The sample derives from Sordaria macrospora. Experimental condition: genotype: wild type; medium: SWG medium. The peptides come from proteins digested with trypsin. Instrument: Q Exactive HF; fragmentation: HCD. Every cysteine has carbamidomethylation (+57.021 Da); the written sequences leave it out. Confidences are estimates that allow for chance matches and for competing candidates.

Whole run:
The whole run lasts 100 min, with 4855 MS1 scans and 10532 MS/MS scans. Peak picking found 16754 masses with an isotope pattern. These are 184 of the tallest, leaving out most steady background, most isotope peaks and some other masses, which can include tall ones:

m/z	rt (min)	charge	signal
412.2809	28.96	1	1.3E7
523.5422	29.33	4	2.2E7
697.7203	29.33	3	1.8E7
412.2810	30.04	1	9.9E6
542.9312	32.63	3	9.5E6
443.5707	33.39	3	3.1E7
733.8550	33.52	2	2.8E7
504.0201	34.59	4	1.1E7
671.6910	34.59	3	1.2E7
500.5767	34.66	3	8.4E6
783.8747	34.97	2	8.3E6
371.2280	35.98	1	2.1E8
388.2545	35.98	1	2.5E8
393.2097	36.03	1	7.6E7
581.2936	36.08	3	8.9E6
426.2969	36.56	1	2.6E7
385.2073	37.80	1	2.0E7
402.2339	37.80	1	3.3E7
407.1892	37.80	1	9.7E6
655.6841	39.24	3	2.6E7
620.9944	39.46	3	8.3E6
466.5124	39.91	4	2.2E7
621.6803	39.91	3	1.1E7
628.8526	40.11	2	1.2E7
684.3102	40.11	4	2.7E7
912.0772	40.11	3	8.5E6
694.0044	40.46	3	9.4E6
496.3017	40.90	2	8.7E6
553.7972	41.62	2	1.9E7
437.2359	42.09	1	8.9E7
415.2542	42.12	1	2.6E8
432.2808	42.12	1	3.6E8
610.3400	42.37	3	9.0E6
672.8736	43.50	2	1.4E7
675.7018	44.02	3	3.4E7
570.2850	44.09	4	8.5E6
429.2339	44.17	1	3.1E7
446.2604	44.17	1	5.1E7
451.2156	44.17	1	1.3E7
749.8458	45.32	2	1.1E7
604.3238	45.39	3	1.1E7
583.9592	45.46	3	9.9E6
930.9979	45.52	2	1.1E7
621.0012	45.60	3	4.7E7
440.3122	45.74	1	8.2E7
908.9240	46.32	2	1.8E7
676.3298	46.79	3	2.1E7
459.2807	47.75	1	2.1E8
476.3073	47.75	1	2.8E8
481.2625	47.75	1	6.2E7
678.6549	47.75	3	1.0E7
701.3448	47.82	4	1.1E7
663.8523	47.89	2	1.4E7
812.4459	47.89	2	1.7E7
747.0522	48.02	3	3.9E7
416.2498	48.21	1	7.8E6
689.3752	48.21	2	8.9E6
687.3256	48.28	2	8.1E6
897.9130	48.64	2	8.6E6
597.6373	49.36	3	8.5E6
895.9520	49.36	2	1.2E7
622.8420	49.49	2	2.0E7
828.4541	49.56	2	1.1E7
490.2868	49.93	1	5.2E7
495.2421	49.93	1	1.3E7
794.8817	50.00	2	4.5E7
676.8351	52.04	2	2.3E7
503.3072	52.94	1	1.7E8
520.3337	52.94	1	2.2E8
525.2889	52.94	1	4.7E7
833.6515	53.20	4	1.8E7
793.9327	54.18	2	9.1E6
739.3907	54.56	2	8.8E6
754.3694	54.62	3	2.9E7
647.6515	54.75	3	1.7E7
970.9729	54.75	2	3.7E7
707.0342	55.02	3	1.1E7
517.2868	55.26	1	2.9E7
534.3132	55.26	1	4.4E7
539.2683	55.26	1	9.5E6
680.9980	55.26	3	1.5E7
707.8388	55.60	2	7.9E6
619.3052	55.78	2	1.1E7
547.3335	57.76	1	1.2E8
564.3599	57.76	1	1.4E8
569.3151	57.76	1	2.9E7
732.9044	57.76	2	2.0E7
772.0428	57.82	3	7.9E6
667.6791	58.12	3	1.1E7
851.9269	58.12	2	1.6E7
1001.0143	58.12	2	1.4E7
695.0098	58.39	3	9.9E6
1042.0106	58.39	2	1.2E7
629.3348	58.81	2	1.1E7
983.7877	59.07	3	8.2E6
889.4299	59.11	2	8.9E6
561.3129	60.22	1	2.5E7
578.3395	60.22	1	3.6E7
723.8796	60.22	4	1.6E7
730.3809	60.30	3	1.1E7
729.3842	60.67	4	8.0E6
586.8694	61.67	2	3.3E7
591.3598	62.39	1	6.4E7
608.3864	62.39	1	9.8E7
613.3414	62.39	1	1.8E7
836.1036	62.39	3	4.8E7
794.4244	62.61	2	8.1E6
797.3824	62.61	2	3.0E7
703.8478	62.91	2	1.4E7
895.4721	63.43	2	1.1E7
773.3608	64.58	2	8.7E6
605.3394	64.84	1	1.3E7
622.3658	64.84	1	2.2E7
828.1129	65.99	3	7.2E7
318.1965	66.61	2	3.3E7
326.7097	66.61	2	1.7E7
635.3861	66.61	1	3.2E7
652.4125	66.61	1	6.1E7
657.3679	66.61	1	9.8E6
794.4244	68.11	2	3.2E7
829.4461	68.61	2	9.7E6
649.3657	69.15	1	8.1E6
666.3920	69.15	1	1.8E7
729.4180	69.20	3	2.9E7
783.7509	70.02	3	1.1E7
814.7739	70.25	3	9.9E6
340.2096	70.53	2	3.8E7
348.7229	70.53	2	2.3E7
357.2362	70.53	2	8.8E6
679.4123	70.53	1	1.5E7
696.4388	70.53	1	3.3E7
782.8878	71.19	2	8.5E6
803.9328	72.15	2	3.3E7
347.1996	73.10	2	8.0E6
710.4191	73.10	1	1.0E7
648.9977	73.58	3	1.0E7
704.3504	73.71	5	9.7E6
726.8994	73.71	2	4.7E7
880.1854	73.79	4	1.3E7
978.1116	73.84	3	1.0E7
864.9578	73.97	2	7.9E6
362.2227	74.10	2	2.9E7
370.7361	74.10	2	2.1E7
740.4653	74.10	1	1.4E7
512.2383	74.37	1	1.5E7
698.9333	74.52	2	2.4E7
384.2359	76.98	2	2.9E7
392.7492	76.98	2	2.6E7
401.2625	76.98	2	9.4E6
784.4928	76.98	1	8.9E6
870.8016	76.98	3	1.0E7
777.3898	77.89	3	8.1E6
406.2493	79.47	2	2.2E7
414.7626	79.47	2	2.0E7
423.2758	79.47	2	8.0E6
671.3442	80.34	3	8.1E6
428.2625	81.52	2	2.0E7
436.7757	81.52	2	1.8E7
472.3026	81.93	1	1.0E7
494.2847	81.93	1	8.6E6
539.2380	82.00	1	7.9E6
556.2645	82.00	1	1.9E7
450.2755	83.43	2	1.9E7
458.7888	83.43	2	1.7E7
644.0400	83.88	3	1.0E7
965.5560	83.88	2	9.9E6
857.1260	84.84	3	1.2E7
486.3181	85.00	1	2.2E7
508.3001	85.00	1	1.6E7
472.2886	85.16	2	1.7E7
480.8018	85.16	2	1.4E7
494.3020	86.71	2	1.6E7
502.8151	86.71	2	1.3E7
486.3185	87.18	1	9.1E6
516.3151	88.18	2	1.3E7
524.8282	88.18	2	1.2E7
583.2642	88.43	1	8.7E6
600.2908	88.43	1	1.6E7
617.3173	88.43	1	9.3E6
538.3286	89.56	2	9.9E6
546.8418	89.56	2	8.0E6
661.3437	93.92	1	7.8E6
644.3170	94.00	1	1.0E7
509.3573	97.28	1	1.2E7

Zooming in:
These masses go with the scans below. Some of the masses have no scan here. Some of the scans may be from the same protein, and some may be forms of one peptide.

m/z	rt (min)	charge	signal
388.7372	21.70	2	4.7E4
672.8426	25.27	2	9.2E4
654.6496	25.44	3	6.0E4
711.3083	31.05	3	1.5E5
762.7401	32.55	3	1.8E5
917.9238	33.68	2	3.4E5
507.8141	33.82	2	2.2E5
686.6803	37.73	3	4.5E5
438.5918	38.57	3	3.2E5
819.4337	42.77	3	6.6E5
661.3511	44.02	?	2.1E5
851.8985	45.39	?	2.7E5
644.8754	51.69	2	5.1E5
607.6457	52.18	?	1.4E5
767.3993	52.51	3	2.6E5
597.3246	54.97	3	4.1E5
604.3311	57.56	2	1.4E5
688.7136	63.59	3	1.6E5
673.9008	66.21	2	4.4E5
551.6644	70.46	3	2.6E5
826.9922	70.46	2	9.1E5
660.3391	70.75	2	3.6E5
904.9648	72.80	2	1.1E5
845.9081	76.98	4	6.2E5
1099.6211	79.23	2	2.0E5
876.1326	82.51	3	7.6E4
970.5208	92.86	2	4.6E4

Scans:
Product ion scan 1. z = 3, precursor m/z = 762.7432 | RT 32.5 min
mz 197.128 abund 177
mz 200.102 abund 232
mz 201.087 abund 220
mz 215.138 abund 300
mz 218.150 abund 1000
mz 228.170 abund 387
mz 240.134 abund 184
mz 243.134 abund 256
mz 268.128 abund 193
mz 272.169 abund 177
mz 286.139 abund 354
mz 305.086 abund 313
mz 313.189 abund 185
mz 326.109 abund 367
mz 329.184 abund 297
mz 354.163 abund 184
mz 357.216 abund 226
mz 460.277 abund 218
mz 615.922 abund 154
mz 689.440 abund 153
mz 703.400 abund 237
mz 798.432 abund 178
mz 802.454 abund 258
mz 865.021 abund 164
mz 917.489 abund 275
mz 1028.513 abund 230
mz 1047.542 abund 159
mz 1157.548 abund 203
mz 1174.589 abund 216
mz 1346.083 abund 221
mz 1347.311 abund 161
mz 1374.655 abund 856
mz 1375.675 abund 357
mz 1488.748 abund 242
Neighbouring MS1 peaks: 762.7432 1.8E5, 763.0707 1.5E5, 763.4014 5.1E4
Call: VKELEAQLAEQEDVKDLEAK with an M+1 precursor
Conf.: 0.99
From: Uncharacterized protein (SMACR_06902, A0A8S8ZYG8)
Peak assignments: [(200.102, "int(AQ)"), (201.087, "int(EA)"), (215.138, "int(EL-CO)"), (218.150, "y2"), (228.170, "b2"), (243.134, "int(EL)"), (313.189, "int(AQL)"), (329.184, "y3-H2O"), (357.216, "b3"), (460.277, "y4"), (703.400, "y6"), (798.432, "b7"), (802.454, "y7"), (917.489, "y8"), (1028.513, "y9-H2O"), (1157.548, "y10-NH3"), (1174.589, "y10"), (1374.655, "y12")]

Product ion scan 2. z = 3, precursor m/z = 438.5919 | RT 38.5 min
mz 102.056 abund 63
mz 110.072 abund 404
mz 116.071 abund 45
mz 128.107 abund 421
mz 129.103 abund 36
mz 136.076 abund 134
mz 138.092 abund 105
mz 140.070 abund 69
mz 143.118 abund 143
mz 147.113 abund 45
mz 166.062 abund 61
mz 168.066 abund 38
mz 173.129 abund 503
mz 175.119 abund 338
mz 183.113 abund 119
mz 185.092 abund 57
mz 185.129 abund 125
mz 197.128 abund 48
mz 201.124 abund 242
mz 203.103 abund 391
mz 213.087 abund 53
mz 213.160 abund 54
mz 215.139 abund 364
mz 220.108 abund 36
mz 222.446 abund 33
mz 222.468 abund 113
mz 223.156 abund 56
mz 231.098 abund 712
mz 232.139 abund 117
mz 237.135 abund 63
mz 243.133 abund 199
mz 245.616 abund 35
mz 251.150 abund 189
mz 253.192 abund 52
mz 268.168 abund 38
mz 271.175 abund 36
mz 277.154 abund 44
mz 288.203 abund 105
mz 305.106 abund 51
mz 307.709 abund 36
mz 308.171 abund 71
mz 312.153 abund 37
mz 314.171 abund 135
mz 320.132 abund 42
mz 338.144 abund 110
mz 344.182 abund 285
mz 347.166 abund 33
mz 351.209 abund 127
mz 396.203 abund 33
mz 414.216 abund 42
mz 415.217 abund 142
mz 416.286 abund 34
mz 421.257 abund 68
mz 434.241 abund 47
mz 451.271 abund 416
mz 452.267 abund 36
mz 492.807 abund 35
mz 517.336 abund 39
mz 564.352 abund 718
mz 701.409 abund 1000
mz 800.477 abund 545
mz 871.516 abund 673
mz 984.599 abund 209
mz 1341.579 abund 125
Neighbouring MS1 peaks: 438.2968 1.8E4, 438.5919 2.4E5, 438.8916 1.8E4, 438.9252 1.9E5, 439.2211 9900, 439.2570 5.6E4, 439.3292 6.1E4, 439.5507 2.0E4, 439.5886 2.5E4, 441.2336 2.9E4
Call: VTELAVHLYIR
Conf.: 0.99
From: non-specific serine/threonine protein kinase (SMACR_00815, A0A8S8ZXH6)
Peak assignments: [(102.056, "imm(E)"), (110.072, "imm(H)"), (136.076, "imm(Y)"), (173.129, "a2"), (175.119, "y1"), (183.113, "b2-H2O"), (185.129, "int(LA)"), (201.124, "b2"), (203.103, "int(TE-CO)"), (213.087, "int(TE-H2O)"), (215.139, "int(EL-CO)"), (223.156, "int(HL-CO)"), (231.098, "int(TE)"), (237.135, "int(VH)"), (243.133, "int(EL)"), (251.150, "int(HL)"), (271.175, "y2-NH3"), (277.154, "int(LY)"), (288.203, "y2"), (308.171, "int(AVH)"), (312.153, "b3-H2O"), (314.171, "int(ELA)"), (344.182, "int(TEL)"), (351.209, "y5++"), (414.216, "int(HLY)"), (415.217, "int(TELA)"), (421.257, "int(LAVH)"), (434.241, "y3-NH3"), (451.271, "y3"), (492.807, "y8++"), (564.352, "y4"), (701.409, "y5"), (800.477, "y6"), (871.516, "y7"), (984.599, "y8")]

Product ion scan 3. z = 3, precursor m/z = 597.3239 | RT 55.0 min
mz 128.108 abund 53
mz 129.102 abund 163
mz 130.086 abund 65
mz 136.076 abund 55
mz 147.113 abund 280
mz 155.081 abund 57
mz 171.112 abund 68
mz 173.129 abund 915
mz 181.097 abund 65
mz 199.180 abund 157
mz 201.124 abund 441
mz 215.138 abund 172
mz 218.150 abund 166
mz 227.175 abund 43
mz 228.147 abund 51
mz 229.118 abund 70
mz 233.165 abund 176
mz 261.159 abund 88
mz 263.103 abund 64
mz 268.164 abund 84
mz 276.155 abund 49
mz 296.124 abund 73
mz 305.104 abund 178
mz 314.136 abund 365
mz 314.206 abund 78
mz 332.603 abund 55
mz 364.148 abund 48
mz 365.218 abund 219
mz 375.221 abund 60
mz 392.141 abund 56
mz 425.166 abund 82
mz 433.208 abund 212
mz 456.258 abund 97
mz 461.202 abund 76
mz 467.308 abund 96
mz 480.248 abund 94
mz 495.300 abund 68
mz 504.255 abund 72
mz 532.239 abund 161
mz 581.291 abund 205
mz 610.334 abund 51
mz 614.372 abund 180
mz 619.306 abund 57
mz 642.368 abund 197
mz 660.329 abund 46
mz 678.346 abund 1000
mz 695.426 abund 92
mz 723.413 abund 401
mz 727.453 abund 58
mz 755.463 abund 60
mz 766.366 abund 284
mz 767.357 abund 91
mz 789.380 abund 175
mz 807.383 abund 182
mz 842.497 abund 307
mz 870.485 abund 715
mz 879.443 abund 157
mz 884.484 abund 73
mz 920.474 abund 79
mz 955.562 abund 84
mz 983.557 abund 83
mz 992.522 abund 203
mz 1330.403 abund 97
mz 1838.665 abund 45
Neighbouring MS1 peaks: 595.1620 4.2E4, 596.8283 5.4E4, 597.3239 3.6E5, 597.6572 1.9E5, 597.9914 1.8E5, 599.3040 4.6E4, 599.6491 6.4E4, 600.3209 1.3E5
Call: LDARPGLFLEPTDFAK
Conf.: 0.99
From: Pyruvate carboxylase (SMACR_05967, A0A8S8ZUM7)
Peak assignments: [(129.102, "y1-H2O"), (130.086, "y1-NH3"), (147.113, "y1"), (155.081, "int(PG)"), (171.112, "int(GL)"), (201.124, "a2"), (218.150, "y2"), (228.147, "int(AR)"), (229.118, "b2"), (233.165, "int(LF-CO)"), (261.159, "int(LF)"), (263.103, "int(DF)"), (268.164, "int(PGL)"), (296.124, "int(PTD-H2O)"), (314.136, "int(PTD)"), (364.148, "int(TDF)"), (365.218, "y3"), (456.258, "b4"), (461.202, "int(PTDF)"), (480.248, "y4"), (532.239, "int(PTDFA)"), (581.291, "y5"), (610.334, "b6"), (660.329, "y6-H2O"), (678.346, "y6"), (723.413, "b7"), (789.380, "y7-H2O"), (807.383, "y7"), (870.485, "b8"), (920.474, "y8"), (983.557, "b9")]

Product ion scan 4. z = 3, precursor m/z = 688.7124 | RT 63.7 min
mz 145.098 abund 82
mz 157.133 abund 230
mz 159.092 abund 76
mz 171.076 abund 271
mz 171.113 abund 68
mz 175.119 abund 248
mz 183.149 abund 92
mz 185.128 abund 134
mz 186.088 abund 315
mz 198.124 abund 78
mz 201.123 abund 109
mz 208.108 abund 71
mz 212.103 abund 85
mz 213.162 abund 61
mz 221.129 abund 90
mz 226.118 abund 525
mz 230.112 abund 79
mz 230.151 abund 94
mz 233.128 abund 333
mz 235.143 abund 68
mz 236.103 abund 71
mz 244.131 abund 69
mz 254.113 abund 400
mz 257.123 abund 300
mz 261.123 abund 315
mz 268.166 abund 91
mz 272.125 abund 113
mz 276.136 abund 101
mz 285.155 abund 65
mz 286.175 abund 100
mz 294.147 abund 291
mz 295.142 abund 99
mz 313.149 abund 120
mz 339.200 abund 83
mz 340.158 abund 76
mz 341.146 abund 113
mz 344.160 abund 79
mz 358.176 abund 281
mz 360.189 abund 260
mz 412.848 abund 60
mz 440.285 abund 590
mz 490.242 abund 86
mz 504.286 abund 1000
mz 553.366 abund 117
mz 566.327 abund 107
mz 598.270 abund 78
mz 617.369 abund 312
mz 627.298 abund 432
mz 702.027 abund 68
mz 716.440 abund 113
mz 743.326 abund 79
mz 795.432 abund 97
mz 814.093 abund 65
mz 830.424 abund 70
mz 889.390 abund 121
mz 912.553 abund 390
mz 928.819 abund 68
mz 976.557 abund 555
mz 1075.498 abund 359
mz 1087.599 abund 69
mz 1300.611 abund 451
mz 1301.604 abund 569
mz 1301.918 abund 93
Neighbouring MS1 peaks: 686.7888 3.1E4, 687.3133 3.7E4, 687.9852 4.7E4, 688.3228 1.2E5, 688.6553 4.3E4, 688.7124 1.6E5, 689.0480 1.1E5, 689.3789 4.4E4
Call: IATAVGAQTFQPYVLPLM[+15.9949]K
Conf.: 0.90
From: Importin N-terminal domain-containing protein (SMACR_03371, A0A8S8ZXC8)
Peak assignments: [(157.133, "a2"), (185.128, "b2"), (230.151, "y2-CH4SO"), (244.131, "y4-NH3++"), (257.123, "int(GAQ)"), (268.166, "b3-H2O"), (276.136, "y2-H2O"), (286.175, "b3"), (294.147, "y2"), (339.200, "b4-H2O"), (360.189, "int(PYV)"), (440.285, "y4-CH4SO"), (504.286, "y4"), (566.327, "b7-H2O"), (617.369, "y5"), (716.440, "y6"), (795.432, "b9-H2O"), (912.553, "y8-CH4SO"), (976.557, "y8"), (1087.599, "y9-NH3")]

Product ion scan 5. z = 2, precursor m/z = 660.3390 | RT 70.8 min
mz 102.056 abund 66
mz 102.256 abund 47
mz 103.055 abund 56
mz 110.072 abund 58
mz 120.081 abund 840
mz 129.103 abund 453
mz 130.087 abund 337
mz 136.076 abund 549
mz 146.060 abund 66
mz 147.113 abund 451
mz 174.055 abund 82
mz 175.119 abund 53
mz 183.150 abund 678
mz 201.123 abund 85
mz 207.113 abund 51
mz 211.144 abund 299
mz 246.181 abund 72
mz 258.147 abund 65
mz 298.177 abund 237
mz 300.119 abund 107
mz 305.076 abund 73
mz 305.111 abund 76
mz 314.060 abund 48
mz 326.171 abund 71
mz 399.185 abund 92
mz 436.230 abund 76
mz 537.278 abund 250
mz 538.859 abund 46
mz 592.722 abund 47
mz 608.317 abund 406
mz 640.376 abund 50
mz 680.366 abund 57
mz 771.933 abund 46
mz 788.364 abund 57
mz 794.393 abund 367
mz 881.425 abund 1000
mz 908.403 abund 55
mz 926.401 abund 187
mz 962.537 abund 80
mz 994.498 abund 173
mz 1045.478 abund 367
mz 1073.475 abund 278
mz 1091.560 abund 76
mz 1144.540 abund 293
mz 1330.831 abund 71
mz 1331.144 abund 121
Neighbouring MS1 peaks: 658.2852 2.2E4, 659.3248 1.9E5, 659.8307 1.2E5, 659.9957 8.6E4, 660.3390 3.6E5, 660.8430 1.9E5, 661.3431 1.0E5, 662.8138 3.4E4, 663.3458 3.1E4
Call: LDPLSWATGGFR
Conf.: 0.99
From: Exocyst complex component Sec10 (SMACR_02777, A0A8S9A1X8)
Peak assignments: [(120.081, "imm(F)"), (175.119, "y1"), (201.123, "a2"), (298.177, "a3"), (326.171, "b3"), (436.230, "y4"), (537.278, "y5"), (608.317, "y6"), (794.393, "y7"), (881.425, "y8"), (1091.560, "y10")]

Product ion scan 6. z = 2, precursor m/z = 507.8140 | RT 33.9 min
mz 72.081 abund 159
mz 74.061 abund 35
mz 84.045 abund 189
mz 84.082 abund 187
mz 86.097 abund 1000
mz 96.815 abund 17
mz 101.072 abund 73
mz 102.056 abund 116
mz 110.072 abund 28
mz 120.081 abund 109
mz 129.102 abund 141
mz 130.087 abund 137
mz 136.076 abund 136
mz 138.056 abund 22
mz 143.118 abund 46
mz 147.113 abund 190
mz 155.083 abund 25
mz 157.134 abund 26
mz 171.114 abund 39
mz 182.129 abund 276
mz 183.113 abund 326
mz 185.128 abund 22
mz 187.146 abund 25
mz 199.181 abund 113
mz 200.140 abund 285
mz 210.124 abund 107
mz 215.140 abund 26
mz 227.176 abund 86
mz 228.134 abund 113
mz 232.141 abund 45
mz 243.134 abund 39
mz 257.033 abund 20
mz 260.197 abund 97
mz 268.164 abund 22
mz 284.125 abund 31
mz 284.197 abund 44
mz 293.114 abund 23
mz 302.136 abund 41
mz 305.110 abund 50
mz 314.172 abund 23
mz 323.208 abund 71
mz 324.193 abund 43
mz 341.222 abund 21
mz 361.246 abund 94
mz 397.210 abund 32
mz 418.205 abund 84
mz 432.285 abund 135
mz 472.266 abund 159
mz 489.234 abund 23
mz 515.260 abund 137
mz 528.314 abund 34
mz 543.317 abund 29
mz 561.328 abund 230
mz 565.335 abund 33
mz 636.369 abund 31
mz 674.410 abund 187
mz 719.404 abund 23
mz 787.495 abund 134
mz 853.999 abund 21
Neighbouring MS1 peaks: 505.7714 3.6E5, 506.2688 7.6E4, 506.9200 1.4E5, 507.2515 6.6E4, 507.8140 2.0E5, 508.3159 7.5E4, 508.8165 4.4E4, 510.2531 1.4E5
Call: QVLLEATLK
Conf.: 0.99
From: Importin N-terminal domain-containing protein (SMACR_03371, A0A8S8ZXC8)
Peak assignments: [(72.081, "imm(V)"), (74.061, "imm(T)"), (84.045, "imm(E-H2O)"), (84.082, "imm(K-NH3)"), (86.097, "imm(L/I)"), (101.072, "a1"), (102.056, "imm(E)"), (129.102, "y1-H2O"), (130.087, "y1-NH3"), (147.113, "y1"), (187.146, "int(TL-CO)"), (199.181, "int(LL-CO)"), (200.140, "a2"), (210.124, "b2-H2O"), (215.140, "int(TL)"), (227.176, "int(LL)"), (228.134, "b2"), (243.134, "int(LE)"), (260.197, "y2"), (284.125, "int(EAT-H2O)"), (302.136, "int(EAT)"), (314.172, "int(LEA)"), (323.208, "b3-H2O"), (324.193, "b3-NH3"), (341.222, "b3"), (361.246, "y3"), (432.285, "y4"), (543.317, "y5-H2O"), (561.328, "y5"), (565.335, "b5-H2O"), (636.369, "b6-H2O"), (674.410, "y6"), (787.495, "y7")]

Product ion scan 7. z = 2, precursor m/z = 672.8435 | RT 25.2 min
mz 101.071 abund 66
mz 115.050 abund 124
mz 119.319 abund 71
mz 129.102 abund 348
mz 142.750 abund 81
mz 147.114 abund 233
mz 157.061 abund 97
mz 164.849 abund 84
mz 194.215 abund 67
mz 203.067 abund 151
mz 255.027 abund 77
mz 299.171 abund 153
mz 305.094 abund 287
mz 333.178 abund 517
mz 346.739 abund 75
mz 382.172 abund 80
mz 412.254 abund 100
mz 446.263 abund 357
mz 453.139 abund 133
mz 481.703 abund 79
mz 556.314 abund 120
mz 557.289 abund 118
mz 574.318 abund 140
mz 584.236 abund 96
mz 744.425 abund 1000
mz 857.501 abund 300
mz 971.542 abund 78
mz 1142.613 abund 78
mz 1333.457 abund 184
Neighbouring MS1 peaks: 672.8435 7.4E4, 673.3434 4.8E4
Call: SDGGGNIAVQIGEK
Conf.: 0.99
From: Exocyst complex component Sec10 (SMACR_02777, A0A8S9A1X8)
Peak assignments: [(101.071, "imm(Q)"), (115.050, "int(GG)"), (129.102, "y1-H2O"), (147.114, "y1"), (203.067, "b2"), (299.171, "int(NIA)"), (333.178, "y3"), (412.254, "int(IAVQ)"), (446.263, "y4"), (556.314, "y5-H2O"), (557.289, "y5-NH3"), (574.318, "y5"), (584.236, "b7-NH3"), (744.425, "y7"), (857.501, "y8"), (971.542, "y9"), (1142.613, "y12")]

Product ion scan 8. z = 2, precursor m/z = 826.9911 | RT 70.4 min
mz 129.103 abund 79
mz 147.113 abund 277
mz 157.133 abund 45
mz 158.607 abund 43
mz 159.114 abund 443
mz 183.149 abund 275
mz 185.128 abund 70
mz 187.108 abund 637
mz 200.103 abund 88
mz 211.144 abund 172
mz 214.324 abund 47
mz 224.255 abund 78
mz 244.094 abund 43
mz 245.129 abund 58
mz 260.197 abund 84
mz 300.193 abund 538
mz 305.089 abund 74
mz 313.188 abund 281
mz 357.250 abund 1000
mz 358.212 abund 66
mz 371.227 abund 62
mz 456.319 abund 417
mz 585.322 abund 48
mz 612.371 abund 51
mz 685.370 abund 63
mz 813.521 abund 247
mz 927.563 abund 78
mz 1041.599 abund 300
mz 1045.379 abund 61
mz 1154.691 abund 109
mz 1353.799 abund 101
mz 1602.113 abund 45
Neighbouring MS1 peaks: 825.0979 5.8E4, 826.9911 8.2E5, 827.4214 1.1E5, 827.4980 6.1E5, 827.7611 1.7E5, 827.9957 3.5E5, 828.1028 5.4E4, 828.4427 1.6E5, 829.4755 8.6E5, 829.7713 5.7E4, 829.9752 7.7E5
Call: SVLAQINNPFIVPLK
Conf.: 0.99
From: non-specific serine/threonine protein kinase (SMACR_00815, A0A8S8ZXH6)
Peak assignments: [(129.103, "y1-H2O"), (147.113, "y1"), (157.133, "int(LA-CO)"), (159.114, "a2"), (183.149, "int(PL-CO)"), (185.128, "int(LA)"), (187.108, "b2"), (200.103, "int(AQ)"), (211.144, "int(PL)"), (245.129, "int(PF)"), (260.197, "y2"), (300.193, "b3"), (313.188, "int(LAQ)"), (357.250, "y3"), (358.212, "int(PFI)"), (371.227, "b4"), (456.319, "y4"), (612.371, "b6"), (813.521, "y7"), (927.563, "y8"), (1041.599, "y9"), (1154.691, "y10"), (1353.799, "y12")]

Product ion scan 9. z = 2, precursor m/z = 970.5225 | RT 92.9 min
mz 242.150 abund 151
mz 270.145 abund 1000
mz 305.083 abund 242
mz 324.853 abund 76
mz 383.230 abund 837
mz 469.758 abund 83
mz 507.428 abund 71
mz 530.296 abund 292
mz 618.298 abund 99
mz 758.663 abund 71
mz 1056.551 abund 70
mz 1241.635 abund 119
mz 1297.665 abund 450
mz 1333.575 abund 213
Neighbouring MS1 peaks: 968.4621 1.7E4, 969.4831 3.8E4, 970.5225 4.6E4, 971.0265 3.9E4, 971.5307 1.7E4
Call: [+27.9949]-AGLIFIGPSPEVIDALGDK
Conf.: 0.40
From: Pyruvate carboxylase (SMACR_05967, A0A8S8ZUM7), if the peptide is right
Peak assignments: [(242.150, "a3"), (270.145, "b3"), (383.230, "b4"), (530.296, "b5"), (618.298, "y6"), (1056.551, "y10"), (1297.665, "y13")]

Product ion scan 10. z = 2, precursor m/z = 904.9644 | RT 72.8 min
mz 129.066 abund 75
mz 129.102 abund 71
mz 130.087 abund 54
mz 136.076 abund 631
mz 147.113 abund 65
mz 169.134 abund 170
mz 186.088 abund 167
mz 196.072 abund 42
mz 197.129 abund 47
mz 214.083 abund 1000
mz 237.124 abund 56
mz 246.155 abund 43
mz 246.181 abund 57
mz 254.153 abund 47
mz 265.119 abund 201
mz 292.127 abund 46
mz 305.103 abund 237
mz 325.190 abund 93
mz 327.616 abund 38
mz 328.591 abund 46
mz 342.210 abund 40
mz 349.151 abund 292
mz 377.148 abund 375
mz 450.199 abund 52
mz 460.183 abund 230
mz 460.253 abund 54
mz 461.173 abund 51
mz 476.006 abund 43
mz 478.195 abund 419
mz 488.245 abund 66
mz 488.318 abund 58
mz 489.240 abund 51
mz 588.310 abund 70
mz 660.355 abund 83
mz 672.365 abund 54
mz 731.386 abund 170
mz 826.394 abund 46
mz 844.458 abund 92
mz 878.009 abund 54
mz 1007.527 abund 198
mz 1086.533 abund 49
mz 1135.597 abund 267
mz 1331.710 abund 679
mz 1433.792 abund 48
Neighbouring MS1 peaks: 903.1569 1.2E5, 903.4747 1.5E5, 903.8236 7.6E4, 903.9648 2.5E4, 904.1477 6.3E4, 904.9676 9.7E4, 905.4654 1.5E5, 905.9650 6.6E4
Call: [+27.9949]-GQYTPVGAYLAGDEIVK
Conf.: 0.85
From: Pyruvate carboxylase (SMACR_05967, A0A8S8ZUM7)
Peak assignments: [(129.066, "int(GA)"), (129.102, "y1-H2O"), (130.087, "y1-NH3"), (136.076, "imm(Y)"), (147.113, "y1"), (169.134, "int(PV-CO)"), (186.088, "a2"), (196.072, "b2-H2O"), (197.129, "int(PV)"), (214.083, "b2"), (237.124, "int(YT-CO)"), (246.181, "y2"), (265.119, "int(YT)"), (292.127, "int(QY)"), (349.151, "a3"), (377.148, "b3"), (450.199, "a4"), (460.183, "b4-H2O"), (461.173, "b4-NH3"), (478.195, "b4"), (660.355, "y6"), (731.386, "y7"), (1007.527, "y9"), (1135.597, "y11"), (1331.710, "y13")]

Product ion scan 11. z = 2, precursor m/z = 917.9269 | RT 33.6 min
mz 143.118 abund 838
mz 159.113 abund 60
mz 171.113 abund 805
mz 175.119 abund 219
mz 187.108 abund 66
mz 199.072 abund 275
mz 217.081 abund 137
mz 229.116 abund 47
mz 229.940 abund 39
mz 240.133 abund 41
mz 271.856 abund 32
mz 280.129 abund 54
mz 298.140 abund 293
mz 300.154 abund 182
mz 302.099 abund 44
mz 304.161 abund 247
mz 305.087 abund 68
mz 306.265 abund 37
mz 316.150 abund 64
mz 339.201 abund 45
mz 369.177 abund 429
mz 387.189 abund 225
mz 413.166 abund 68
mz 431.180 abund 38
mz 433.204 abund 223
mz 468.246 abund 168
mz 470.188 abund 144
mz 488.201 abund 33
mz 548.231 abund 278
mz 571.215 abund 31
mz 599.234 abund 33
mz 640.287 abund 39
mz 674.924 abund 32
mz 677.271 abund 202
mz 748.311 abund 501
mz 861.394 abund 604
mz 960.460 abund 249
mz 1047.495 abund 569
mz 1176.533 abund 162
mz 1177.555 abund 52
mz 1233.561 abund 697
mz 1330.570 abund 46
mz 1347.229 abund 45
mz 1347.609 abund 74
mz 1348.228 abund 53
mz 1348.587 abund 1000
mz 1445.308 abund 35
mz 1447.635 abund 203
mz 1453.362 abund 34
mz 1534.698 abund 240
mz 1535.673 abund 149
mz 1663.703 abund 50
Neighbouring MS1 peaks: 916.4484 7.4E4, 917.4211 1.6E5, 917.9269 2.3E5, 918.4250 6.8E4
Call: AVESVDGESVLAEDEER with an M+1 precursor
Conf.: 0.99
From: Uncharacterized protein (SMACR_06902, A0A8S8ZYG8)
Peak assignments: [(143.118, "a2"), (159.113, "int(SV-CO)"), (171.113, "b2"), (175.119, "y1"), (187.108, "int(SV)"), (199.072, "int(ES-H2O)"), (217.081, "int(ES)"), (229.116, "int(VE)"), (298.140, "int(VES-H2O)"), (300.154, "b3"), (302.099, "int(DGE)"), (304.161, "y2"), (316.150, "int(VES)"), (369.177, "b4-H2O"), (387.189, "b4"), (431.180, "int(ESVD)"), (433.204, "y3"), (468.246, "b5-H2O"), (548.231, "y4"), (640.287, "b7-H2O"), (677.271, "y5"), (748.311, "y6"), (861.394, "y7"), (960.460, "y8"), (1047.495, "y9"), (1176.533, "y10"), (1233.561, "y11"), (1330.570, "y12-H2O"), (1348.587, "y12"), (1447.635, "y13"), (1534.698, "y14")]

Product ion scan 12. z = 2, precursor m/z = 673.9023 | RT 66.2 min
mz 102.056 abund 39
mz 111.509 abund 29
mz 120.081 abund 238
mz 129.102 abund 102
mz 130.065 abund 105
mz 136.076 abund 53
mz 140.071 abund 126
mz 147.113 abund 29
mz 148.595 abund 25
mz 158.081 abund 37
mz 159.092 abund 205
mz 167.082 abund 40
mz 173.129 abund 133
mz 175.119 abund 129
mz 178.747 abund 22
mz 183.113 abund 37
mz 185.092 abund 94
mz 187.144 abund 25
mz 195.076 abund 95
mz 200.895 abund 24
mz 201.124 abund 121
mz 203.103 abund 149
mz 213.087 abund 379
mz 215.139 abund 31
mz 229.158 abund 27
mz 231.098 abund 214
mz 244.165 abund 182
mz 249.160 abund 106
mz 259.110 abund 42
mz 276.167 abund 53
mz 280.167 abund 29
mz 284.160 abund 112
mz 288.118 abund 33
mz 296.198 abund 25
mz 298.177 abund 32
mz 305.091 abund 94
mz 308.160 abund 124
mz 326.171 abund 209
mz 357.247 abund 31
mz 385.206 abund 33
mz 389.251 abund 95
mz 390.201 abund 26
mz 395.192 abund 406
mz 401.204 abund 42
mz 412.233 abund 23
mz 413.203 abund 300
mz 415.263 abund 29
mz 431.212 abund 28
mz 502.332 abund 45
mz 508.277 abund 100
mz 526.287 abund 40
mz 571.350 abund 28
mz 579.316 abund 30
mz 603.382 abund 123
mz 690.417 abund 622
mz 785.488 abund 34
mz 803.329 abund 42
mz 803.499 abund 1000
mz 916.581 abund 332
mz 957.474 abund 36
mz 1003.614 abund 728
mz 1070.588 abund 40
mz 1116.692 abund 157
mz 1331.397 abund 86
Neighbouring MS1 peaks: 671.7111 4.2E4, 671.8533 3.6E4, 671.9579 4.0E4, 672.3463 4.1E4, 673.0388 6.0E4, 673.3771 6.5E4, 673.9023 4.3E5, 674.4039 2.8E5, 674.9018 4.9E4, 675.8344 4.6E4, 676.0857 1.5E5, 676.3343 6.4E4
Call: ETISILSTIITR
Conf.: 0.99
From: Importin N-terminal domain-containing protein (SMACR_03371, A0A8S8ZXC8)
Peak assignments: [(102.056, "a1"), (173.129, "int(IS-CO)"), (175.119, "y1"), (183.113, "int(IS-H2O)"), (187.144, "int(TI-CO)"), (201.124, "int(IS)"), (203.103, "a2"), (213.087, "b2-H2O"), (215.139, "int(TI)"), (231.098, "b2"), (276.167, "y2"), (326.171, "b3-H2O"), (389.251, "y3"), (413.203, "b4-H2O"), (431.212, "b4"), (502.332, "y4"), (526.287, "b5-H2O"), (603.382, "y5"), (690.417, "y6"), (785.488, "y7-H2O"), (803.499, "y7"), (916.581, "y8"), (1003.614, "y9"), (1116.692, "y10")]

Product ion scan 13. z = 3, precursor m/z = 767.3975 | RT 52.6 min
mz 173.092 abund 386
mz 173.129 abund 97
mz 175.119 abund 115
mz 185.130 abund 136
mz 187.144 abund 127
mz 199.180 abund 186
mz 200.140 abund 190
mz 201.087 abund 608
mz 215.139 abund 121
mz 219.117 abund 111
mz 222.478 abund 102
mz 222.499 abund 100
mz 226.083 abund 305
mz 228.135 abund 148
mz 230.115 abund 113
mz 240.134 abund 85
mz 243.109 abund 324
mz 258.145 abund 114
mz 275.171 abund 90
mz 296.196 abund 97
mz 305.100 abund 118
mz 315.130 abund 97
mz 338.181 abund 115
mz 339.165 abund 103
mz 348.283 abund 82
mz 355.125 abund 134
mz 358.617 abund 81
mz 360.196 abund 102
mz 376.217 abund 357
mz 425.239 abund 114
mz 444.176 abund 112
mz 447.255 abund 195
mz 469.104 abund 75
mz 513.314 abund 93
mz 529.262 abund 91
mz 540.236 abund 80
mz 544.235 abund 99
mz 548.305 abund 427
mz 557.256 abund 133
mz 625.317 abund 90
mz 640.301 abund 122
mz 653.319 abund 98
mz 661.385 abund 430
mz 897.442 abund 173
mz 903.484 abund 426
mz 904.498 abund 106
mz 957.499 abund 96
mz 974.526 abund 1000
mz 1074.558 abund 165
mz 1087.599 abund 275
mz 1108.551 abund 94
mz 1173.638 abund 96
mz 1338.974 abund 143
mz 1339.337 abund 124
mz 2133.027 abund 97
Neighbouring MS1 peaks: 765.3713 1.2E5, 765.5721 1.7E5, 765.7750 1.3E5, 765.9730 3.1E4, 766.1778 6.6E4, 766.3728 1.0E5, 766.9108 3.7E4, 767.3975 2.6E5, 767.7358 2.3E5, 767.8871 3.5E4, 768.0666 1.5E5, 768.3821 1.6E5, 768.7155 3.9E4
Call: AEENLLAENQTIANQLTATQK
Conf.: 0.99
From: Uncharacterized protein (SMACR_06902, A0A8S8ZYG8)
Peak assignments: [(173.092, "a2"), (185.130, "int(LA)"), (187.144, "int(TI-CO)"), (200.140, "int(NL-CO)"), (201.087, "b2"), (215.139, "int(TI)"), (228.135, "int(NL)"), (230.115, "int(QT)"), (243.109, "int(NQ)"), (258.145, "y2-NH3"), (275.171, "y2"), (315.130, "int(AEN)"), (376.217, "y3"), (444.176, "b4"), (447.255, "y4"), (529.262, "a5"), (540.236, "b5-NH3"), (548.305, "y5"), (557.256, "b5"), (653.319, "b6-NH3"), (661.385, "y6"), (903.484, "y8"), (957.499, "y9-NH3"), (974.526, "y9"), (1087.599, "y10")]

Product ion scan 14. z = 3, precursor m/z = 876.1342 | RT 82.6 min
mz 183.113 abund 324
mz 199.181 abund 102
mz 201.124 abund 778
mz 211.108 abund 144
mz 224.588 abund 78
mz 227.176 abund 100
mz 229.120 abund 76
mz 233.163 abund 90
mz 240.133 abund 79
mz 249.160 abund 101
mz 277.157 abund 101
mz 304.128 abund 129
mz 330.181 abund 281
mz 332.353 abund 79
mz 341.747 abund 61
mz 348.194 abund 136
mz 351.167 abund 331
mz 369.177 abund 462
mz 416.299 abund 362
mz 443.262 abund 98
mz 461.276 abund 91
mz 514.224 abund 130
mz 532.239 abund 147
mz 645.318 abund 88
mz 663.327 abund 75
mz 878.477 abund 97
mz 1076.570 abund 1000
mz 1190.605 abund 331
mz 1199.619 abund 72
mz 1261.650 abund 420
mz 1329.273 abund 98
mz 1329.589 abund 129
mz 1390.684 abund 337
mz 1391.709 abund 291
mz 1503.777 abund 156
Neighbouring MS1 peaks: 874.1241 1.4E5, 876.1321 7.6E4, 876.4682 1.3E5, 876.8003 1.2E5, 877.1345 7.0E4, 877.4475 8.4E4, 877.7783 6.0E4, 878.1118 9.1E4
Call: EVGTYIIFSLIEANPTAFEDLRK
Conf.: 0.90
From: Importin N-terminal domain-containing protein (SMACR_03371, A0A8S8ZXC8)
Peak assignments: [(199.181, "int(II-CO)"), (201.124, "a2"), (211.108, "b2-H2O"), (227.176, "int(II)"), (229.120, "b2"), (369.177, "b4-H2O"), (416.299, "y3"), (461.276, "int(IIFS)"), (532.239, "b5-H2O"), (645.318, "b6-H2O"), (663.327, "b6"), (878.477, "y7"), (1076.570, "y9"), (1190.605, "y10"), (1199.619, "y21++"), (1261.650, "y11"), (1390.684, "y12"), (1503.777, "y13")]

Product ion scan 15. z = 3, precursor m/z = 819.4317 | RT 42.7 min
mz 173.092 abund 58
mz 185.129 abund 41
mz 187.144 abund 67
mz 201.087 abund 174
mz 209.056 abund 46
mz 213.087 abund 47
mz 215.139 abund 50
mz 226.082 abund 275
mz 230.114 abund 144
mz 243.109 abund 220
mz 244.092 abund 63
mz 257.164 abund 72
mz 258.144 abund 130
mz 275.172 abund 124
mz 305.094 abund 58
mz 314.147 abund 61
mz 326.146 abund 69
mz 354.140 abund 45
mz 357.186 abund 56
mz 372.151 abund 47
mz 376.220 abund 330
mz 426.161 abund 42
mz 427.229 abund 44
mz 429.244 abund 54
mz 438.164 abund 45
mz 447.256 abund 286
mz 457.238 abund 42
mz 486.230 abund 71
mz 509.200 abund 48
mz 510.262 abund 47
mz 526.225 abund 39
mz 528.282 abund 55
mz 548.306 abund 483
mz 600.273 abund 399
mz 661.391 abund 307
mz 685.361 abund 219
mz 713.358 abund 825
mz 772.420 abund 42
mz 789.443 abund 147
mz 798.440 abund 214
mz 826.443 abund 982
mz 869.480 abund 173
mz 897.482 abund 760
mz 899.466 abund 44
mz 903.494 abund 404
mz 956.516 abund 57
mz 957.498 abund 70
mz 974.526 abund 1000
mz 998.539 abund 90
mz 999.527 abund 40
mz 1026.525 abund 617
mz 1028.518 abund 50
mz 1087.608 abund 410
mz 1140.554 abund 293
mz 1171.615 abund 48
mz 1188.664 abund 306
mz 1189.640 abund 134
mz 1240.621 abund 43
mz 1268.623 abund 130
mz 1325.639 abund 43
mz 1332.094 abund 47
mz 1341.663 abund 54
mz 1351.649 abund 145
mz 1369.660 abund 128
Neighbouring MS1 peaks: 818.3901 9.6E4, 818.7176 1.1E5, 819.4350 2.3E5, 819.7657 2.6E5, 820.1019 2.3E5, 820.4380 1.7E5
Compared with scan 13, this peptide measures about 156.10 Da heavier. Shared peaks include that scan's y2, y3, y4, y5, y6, y8, y9 and y10. Moved by the same mass: scan 13's b2 to 357.186 (b3 here), b4 to 600.273 (b5 here), b5 to 713.358 (b6 here).
Call: RAEENLLAENQTIANQLTATQK
Conf.: 0.99
From: Uncharacterized protein (SMACR_06902, A0A8S8ZYG8)
Peak assignments: [(173.092, "int(TA)"), (185.129, "int(LA)"), (187.144, "int(TI-CO)"), (201.087, "int(AE)"), (215.139, "int(TI)"), (226.082, "int(EN-H2O)"), (230.114, "int(QT)"), (243.109, "int(NQ)"), (244.092, "int(EN)"), (258.144, "y2-NH3"), (275.172, "y2"), (314.147, "int(ANQ)"), (354.140, "int(ENQ-H2O)"), (357.186, "b3"), (372.151, "int(ENQ)"), (376.220, "y3"), (427.229, "int(IANQ)"), (429.244, "y4-H2O"), (447.256, "y4"), (457.238, "int(NQTI)"), (486.230, "b4"), (548.306, "y5"), (600.273, "b5"), (661.391, "y6"), (685.361, "a6"), (713.358, "b6"), (772.420, "y7-NH3"), (789.443, "y7"), (826.443, "b7"), (869.480, "a8"), (897.482, "b8"), (903.494, "y8"), (956.516, "y9-H2O"), (957.498, "y9-NH3"), (974.526, "y9"), (1026.525, "b9"), (1087.608, "y10"), (1140.554, "b10"), (1171.615, "y11-NH3"), (1188.664, "y11"), (1240.621, "a11"), (1268.623, "b11"), (1351.649, "b12-H2O"), (1369.660, "b12")]

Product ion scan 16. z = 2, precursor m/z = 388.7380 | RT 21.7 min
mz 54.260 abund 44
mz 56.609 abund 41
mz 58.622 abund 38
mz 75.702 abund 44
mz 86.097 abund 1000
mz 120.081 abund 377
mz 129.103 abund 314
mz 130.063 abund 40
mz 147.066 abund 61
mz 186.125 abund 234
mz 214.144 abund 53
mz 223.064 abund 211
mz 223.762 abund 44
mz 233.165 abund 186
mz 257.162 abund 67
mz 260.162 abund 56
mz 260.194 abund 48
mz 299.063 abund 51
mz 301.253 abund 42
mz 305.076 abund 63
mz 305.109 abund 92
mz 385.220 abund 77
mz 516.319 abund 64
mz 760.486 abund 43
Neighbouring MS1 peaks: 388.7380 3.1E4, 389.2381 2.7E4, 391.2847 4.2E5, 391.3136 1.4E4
Call: no confident match

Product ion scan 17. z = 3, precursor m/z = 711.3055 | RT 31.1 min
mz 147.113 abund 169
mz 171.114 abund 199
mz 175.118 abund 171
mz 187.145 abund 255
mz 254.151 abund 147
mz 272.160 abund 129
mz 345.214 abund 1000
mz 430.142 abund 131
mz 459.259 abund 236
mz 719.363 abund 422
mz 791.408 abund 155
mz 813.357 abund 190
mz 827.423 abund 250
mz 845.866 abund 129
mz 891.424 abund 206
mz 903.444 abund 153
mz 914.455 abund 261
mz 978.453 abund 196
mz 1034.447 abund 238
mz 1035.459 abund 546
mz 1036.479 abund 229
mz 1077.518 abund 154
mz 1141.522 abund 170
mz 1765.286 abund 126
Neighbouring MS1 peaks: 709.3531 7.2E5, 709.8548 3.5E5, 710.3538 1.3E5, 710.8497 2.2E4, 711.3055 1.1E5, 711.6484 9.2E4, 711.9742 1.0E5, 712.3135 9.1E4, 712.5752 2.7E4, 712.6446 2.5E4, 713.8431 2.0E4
Call: AGGVCEGTVCYSGDM[+15.9949]LNPTK
Conf.: 0.90
From: Pyruvate carboxylase (SMACR_05967, A0A8S8ZUM7)
Peak assignments: [(147.113, "y1"), (345.214, "y3"), (459.259, "y4"), (719.363, "y6"), (813.357, "b9-H2O"), (827.423, "y8-CH4SO"), (891.424, "y8"), (914.455, "y9-CH4SO"), (978.453, "y9"), (1077.518, "y10-CH4SO"), (1141.522, "y10")]

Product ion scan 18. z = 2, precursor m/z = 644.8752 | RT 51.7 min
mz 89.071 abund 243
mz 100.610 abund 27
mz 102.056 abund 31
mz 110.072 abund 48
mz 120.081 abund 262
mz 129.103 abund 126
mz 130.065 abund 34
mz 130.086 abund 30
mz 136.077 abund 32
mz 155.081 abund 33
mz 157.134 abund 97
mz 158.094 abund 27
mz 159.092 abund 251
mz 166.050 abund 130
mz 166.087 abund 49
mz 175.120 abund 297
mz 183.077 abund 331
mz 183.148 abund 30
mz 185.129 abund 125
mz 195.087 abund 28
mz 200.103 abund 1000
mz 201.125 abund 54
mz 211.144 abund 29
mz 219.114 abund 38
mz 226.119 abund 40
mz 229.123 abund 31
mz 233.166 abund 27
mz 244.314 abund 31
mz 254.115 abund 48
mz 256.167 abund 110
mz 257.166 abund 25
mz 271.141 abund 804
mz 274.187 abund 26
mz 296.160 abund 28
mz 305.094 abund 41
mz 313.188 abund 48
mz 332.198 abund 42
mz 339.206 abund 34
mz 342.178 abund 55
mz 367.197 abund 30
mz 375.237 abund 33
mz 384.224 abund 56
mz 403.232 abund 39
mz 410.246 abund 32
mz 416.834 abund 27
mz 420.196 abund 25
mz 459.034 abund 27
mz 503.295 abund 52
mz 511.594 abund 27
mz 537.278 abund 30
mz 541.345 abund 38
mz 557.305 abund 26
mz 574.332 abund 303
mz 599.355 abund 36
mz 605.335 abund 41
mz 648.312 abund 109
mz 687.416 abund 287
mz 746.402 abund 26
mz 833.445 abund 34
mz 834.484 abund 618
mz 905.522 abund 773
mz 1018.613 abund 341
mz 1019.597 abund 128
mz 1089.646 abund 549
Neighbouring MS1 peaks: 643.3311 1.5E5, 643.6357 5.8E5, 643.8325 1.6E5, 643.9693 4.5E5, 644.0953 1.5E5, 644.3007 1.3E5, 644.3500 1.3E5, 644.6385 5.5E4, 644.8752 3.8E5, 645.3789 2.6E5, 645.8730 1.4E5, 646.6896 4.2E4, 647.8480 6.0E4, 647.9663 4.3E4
Call: AQALAFLAQTVR
Conf.: 0.99
From: Importin N-terminal domain-containing protein (SMACR_03371, A0A8S8ZXC8)
Peak assignments: [(120.081, "imm(F)"), (157.134, "int(AL-CO)"), (158.094, "y1-NH3"), (175.120, "y1"), (183.077, "b2-NH3"), (185.129, "int(AL)"), (200.103, "b2"), (201.125, "int(TV)"), (219.114, "int(AF)"), (254.115, "b3-NH3"), (256.167, "int(ALA)"), (271.141, "b3"), (274.187, "y2"), (313.188, "int(QAL)"), (332.198, "int(LAF)"), (367.197, "b4-NH3"), (375.237, "y3"), (384.224, "b4"), (403.232, "int(ALAF)"), (503.295, "y4"), (557.305, "y5-NH3"), (574.332, "y5"), (687.416, "y6"), (834.484, "y7"), (905.522, "y8"), (1018.613, "y9"), (1089.646, "y10")]

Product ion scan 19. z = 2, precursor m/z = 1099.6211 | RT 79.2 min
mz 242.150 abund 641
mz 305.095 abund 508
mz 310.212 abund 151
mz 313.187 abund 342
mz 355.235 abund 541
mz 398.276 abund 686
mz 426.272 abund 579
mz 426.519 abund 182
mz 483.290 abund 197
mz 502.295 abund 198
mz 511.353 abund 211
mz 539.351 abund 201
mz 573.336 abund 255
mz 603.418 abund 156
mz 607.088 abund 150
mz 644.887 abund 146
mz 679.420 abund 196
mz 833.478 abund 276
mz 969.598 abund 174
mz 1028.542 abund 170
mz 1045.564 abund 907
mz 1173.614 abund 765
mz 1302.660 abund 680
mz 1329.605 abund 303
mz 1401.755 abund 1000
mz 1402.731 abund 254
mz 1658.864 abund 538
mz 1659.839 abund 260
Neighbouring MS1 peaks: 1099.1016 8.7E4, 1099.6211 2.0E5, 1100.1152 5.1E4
Call: AGILALGTVVEGAPDFIANQIK with an M+1 precursor
Conf.: 0.99
From: Importin N-terminal domain-containing protein (SMACR_03371, A0A8S8ZXC8)
Peak assignments: [(242.150, "b3"), (355.235, "b4"), (398.276, "a5"), (426.272, "b5"), (502.295, "y4"), (539.351, "b6"), (573.336, "y5"), (679.420, "b8-H2O"), (833.478, "y7"), (1028.542, "y9-NH3"), (1045.564, "y9"), (1173.614, "y11"), (1302.660, "y12"), (1401.755, "y13"), (1658.864, "y16")]

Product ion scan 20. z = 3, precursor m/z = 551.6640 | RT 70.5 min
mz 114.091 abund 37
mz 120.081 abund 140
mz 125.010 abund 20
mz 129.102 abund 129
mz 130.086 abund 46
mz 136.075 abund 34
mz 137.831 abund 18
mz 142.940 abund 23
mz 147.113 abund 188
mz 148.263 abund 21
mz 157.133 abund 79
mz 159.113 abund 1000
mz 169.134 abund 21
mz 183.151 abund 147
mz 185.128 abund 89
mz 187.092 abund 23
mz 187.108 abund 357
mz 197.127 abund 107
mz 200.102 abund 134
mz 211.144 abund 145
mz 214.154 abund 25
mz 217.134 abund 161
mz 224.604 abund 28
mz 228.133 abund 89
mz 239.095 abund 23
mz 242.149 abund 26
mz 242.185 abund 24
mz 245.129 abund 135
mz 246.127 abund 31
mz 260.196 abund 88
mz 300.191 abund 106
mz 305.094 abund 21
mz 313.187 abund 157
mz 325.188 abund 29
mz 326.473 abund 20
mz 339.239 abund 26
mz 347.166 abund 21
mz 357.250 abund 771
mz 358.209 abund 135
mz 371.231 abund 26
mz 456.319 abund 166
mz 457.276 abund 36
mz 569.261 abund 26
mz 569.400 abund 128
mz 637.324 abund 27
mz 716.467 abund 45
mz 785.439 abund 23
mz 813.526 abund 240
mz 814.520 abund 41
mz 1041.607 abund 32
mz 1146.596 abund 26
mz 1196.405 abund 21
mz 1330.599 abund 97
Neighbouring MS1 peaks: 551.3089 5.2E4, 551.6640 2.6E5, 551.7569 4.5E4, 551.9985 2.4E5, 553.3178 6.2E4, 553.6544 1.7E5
The same neutral mass as scan 8, in a different charge state and at about the same time. The peaks in common include that scan's b3, b4, y1, y2, y3, y4, y7 and y9.
Call: SVLAQINNPFIVPLK
Conf.: 0.99
From: non-specific serine/threonine protein kinase (SMACR_00815, A0A8S8ZXH6)
Peak assignments: [(120.081, "imm(F)"), (129.102, "y1-H2O"), (130.086, "y1-NH3"), (147.113, "y1"), (157.133, "int(LA-CO)"), (159.113, "a2"), (169.134, "int(VP-CO)"), (183.151, "int(PL-CO)"), (185.128, "int(LA)"), (187.108, "b2"), (197.127, "int(VP)"), (200.102, "int(AQ)"), (211.144, "int(PL)"), (214.154, "int(QI-CO)"), (217.134, "int(PF-CO)"), (228.133, "int(IN)"), (242.149, "int(QI)"), (242.185, "y2-H2O"), (245.129, "int(PF)"), (260.196, "y2"), (300.191, "b3"), (313.187, "int(LAQ)"), (339.239, "y3-H2O"), (357.250, "y3"), (371.231, "b4"), (456.319, "y4"), (569.400, "y5"), (716.467, "y6"), (813.526, "y7"), (1041.607, "y9")]

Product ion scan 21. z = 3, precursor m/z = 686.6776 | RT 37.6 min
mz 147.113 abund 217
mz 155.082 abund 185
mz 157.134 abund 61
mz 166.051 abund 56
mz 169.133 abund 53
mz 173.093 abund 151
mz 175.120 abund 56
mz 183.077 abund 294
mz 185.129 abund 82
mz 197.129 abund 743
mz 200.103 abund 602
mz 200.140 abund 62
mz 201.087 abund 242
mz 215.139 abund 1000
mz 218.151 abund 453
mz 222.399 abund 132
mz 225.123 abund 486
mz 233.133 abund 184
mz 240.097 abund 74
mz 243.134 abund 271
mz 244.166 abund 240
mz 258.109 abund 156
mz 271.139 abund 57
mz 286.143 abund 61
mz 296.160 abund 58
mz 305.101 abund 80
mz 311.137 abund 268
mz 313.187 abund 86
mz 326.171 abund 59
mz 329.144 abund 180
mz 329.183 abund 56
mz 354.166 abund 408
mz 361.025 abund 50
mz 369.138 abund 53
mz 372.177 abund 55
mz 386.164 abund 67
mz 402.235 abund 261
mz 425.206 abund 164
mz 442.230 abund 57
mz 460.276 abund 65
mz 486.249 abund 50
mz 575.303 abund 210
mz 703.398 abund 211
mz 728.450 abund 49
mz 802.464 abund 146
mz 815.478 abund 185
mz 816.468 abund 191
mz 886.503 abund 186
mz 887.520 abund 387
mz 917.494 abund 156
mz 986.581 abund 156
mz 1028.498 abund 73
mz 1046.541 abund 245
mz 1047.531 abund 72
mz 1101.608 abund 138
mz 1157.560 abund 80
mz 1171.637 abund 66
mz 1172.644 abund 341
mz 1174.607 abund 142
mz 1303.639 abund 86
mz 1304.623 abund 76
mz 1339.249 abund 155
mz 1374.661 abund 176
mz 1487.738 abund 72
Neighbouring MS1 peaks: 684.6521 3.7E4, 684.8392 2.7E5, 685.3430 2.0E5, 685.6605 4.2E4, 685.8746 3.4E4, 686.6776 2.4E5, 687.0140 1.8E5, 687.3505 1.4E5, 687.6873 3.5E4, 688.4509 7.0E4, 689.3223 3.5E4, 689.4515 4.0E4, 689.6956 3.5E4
Call: ELEAQLAEQEDVKDLEAK
Conf.: 0.99
From: Uncharacterized protein (SMACR_06902, A0A8S8ZYG8)
Peak assignments: [(147.113, "y1"), (157.134, "int(LA-CO)"), (173.093, "int(EA-CO)"), (183.077, "int(EA-H2O)"), (185.129, "int(LA)"), (200.103, "int(AQ)"), (200.140, "y2-H2O"), (201.087, "int(EA)"), (215.139, "a2"), (218.151, "y2"), (225.123, "b2-H2O"), (240.097, "int(EQ-H2O)"), (243.134, "b2"), (258.109, "int(EQ)"), (311.137, "int(EAQ-H2O)"), (313.187, "int(AQL)"), (329.144, "int(EAQ)"), (329.183, "y3-H2O"), (354.166, "b3-H2O"), (372.177, "b3"), (425.206, "b4-H2O"), (442.230, "int(LEAQ)"), (460.276, "y4"), (575.303, "y5"), (703.398, "y6"), (802.464, "y7"), (917.494, "y8"), (1046.541, "y9"), (1157.560, "y10-NH3"), (1174.607, "y10"), (1303.639, "y11"), (1374.661, "y12")]

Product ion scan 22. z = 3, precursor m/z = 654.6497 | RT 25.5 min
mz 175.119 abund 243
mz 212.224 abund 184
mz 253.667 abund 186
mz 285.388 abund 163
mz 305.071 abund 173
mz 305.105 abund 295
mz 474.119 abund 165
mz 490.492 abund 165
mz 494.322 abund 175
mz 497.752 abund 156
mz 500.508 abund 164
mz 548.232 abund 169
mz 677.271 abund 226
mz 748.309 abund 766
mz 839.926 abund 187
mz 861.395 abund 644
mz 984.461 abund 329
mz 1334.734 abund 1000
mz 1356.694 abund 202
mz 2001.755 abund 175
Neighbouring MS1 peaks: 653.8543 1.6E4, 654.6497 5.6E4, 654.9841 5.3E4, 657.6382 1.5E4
Call: KAVESVDGESVLAEDEER
Conf.: 0.90
From: Uncharacterized protein (SMACR_06902, A0A8S8ZYG8)
Peak assignments: [(175.119, "y1"), (548.232, "y4"), (677.271, "y5"), (748.309, "y6"), (861.395, "y7"), (984.461, "b10-H2O")]

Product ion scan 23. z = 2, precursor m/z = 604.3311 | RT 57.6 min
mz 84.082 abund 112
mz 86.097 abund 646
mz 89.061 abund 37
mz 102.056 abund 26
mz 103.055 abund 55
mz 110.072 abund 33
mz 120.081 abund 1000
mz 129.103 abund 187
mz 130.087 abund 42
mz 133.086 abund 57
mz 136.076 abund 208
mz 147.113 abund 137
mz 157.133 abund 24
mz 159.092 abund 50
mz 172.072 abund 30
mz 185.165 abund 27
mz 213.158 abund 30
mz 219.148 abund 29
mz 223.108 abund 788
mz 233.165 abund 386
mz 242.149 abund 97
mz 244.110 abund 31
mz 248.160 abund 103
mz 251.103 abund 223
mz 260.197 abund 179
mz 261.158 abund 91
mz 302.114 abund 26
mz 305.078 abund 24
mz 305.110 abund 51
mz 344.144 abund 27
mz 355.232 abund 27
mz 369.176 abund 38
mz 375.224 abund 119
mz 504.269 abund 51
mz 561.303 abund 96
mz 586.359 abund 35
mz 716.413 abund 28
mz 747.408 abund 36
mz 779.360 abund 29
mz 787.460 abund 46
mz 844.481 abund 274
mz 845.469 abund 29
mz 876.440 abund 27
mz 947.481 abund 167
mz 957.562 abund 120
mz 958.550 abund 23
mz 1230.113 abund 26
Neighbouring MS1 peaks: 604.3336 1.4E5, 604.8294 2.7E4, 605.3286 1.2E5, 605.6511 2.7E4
Call: SYIGALVEDLK
Conf.: 0.99
From: Exocyst complex component Sec10 (SMACR_02777, A0A8S9A1X8)
Peak assignments: [(84.082, "imm(K-NH3)"), (86.097, "imm(L/I)"), (102.056, "imm(E)"), (129.103, "y1-H2O"), (130.087, "y1-NH3"), (136.076, "imm(Y)"), (147.113, "y1"), (185.165, "int(LV-CO)"), (213.158, "int(LV)"), (223.108, "a2"), (242.149, "int(IGA)"), (251.103, "b2"), (260.197, "y2"), (344.144, "int(VED)"), (355.232, "int(IGAL)"), (375.224, "y3"), (504.269, "y4"), (716.413, "y6"), (787.460, "y7"), (844.481, "y8"), (957.562, "y9")]

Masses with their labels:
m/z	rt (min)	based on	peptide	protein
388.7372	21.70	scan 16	unassigned	-
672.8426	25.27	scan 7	SDGGGNIAVQIGEK	Exocyst complex component Sec10 (A0A8S9A1X8)
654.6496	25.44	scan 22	KAVESVDGESVLAEDEER	Uncharacterized protein (A0A8S8ZYG8)
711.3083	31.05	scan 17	AGGVCEGTVCYSGDM[+15.9949]LNPTK	Pyruvate carboxylase (A0A8S8ZUM7)
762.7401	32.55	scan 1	VKELEAQLAEQEDVKDLEAK with an M+1 precursor	Uncharacterized protein (A0A8S8ZYG8)
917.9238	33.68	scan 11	AVESVDGESVLAEDEER with an M+1 precursor	Uncharacterized protein (A0A8S8ZYG8)
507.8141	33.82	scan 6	QVLLEATLK	Importin N-terminal domain-containing protein (A0A8S8ZXC8)
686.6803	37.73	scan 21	ELEAQLAEQEDVKDLEAK	Uncharacterized protein (A0A8S8ZYG8)
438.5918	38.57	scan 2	VTELAVHLYIR	non-specific serine/threonine protein kinase (A0A8S8ZXH6)
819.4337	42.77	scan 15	RAEENLLAENQTIANQLTATQK	Uncharacterized protein (A0A8S8ZYG8)
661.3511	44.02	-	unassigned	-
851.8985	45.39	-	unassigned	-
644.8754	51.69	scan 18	AQALAFLAQTVR	Importin N-terminal domain-containing protein (A0A8S8ZXC8)
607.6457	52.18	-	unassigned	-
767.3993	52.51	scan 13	AEENLLAENQTIANQLTATQK	Uncharacterized protein (A0A8S8ZYG8)
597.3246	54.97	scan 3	LDARPGLFLEPTDFAK	Pyruvate carboxylase (A0A8S8ZUM7)
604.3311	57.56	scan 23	SYIGALVEDLK	Exocyst complex component Sec10 (A0A8S9A1X8)
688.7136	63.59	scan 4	IATAVGAQTFQPYVLPLM[+15.9949]K	Importin N-terminal domain-containing protein (A0A8S8ZXC8)
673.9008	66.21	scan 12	ETISILSTIITR	Importin N-terminal domain-containing protein (A0A8S8ZXC8)
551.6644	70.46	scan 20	SVLAQINNPFIVPLK	non-specific serine/threonine protein kinase (A0A8S8ZXH6)
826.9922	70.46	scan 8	SVLAQINNPFIVPLK	non-specific serine/threonine protein kinase (A0A8S8ZXH6)
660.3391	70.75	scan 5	LDPLSWATGGFR	Exocyst complex component Sec10 (A0A8S9A1X8)
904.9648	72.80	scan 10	[+27.9949]-GQYTPVGAYLAGDEIVK	Pyruvate carboxylase (A0A8S8ZUM7)
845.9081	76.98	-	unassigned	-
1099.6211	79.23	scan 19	AGILALGTVVEGAPDFIANQIK with an M+1 precursor	Importin N-terminal domain-containing protein (A0A8S8ZXC8)
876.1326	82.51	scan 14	EVGTYIIFSLIEANPTAFEDLRK	Importin N-terminal domain-containing protein (A0A8S8ZXC8)
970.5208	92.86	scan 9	[+27.9949]-AGLIFIGPSPEVIDALGDK (only a guess)	Pyruvate carboxylase (A0A8S8ZUM7), if the peptide is right

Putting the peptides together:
- Scans 1, 11, 13, 15, 21 and 22: 6 peptides of Uncharacterized protein (SMACR_06902, A0A8S8ZYG8). These scans cover residues 284-305, 336-355 and 794-811 of its 866 residues.
- Scans 2, 8 and 20: 2 peptides of non-specific serine/threonine protein kinase (SMACR_00815, A0A8S8ZXH6). These scans cover residues 193-203 and 345-359 of its 644 residues.
- Scans 3, 10 and 17: 3 peptides of Pyruvate carboxylase (SMACR_05967, A0A8S8ZUM7). These scans cover residues 75-91, 669-688 and 944-959 of its 1153 residues. Scan 9 may belong here too.
- Scans 4, 6, 12, 14, 18 and 19: 6 peptides of Importin N-terminal domain-containing protein (SMACR_03371, A0A8S8ZXC8). These scans cover residues 83-91, 138-160, 271-282, 362-383, 551-569 and 813-824 of its 1094 residues.
- Scans 5, 7 and 23: 3 peptides of Exocyst complex component Sec10 (SMACR_02777, A0A8S9A1X8). These scans cover residues 144-157, 219-230 and 409-419 of its 877 residues.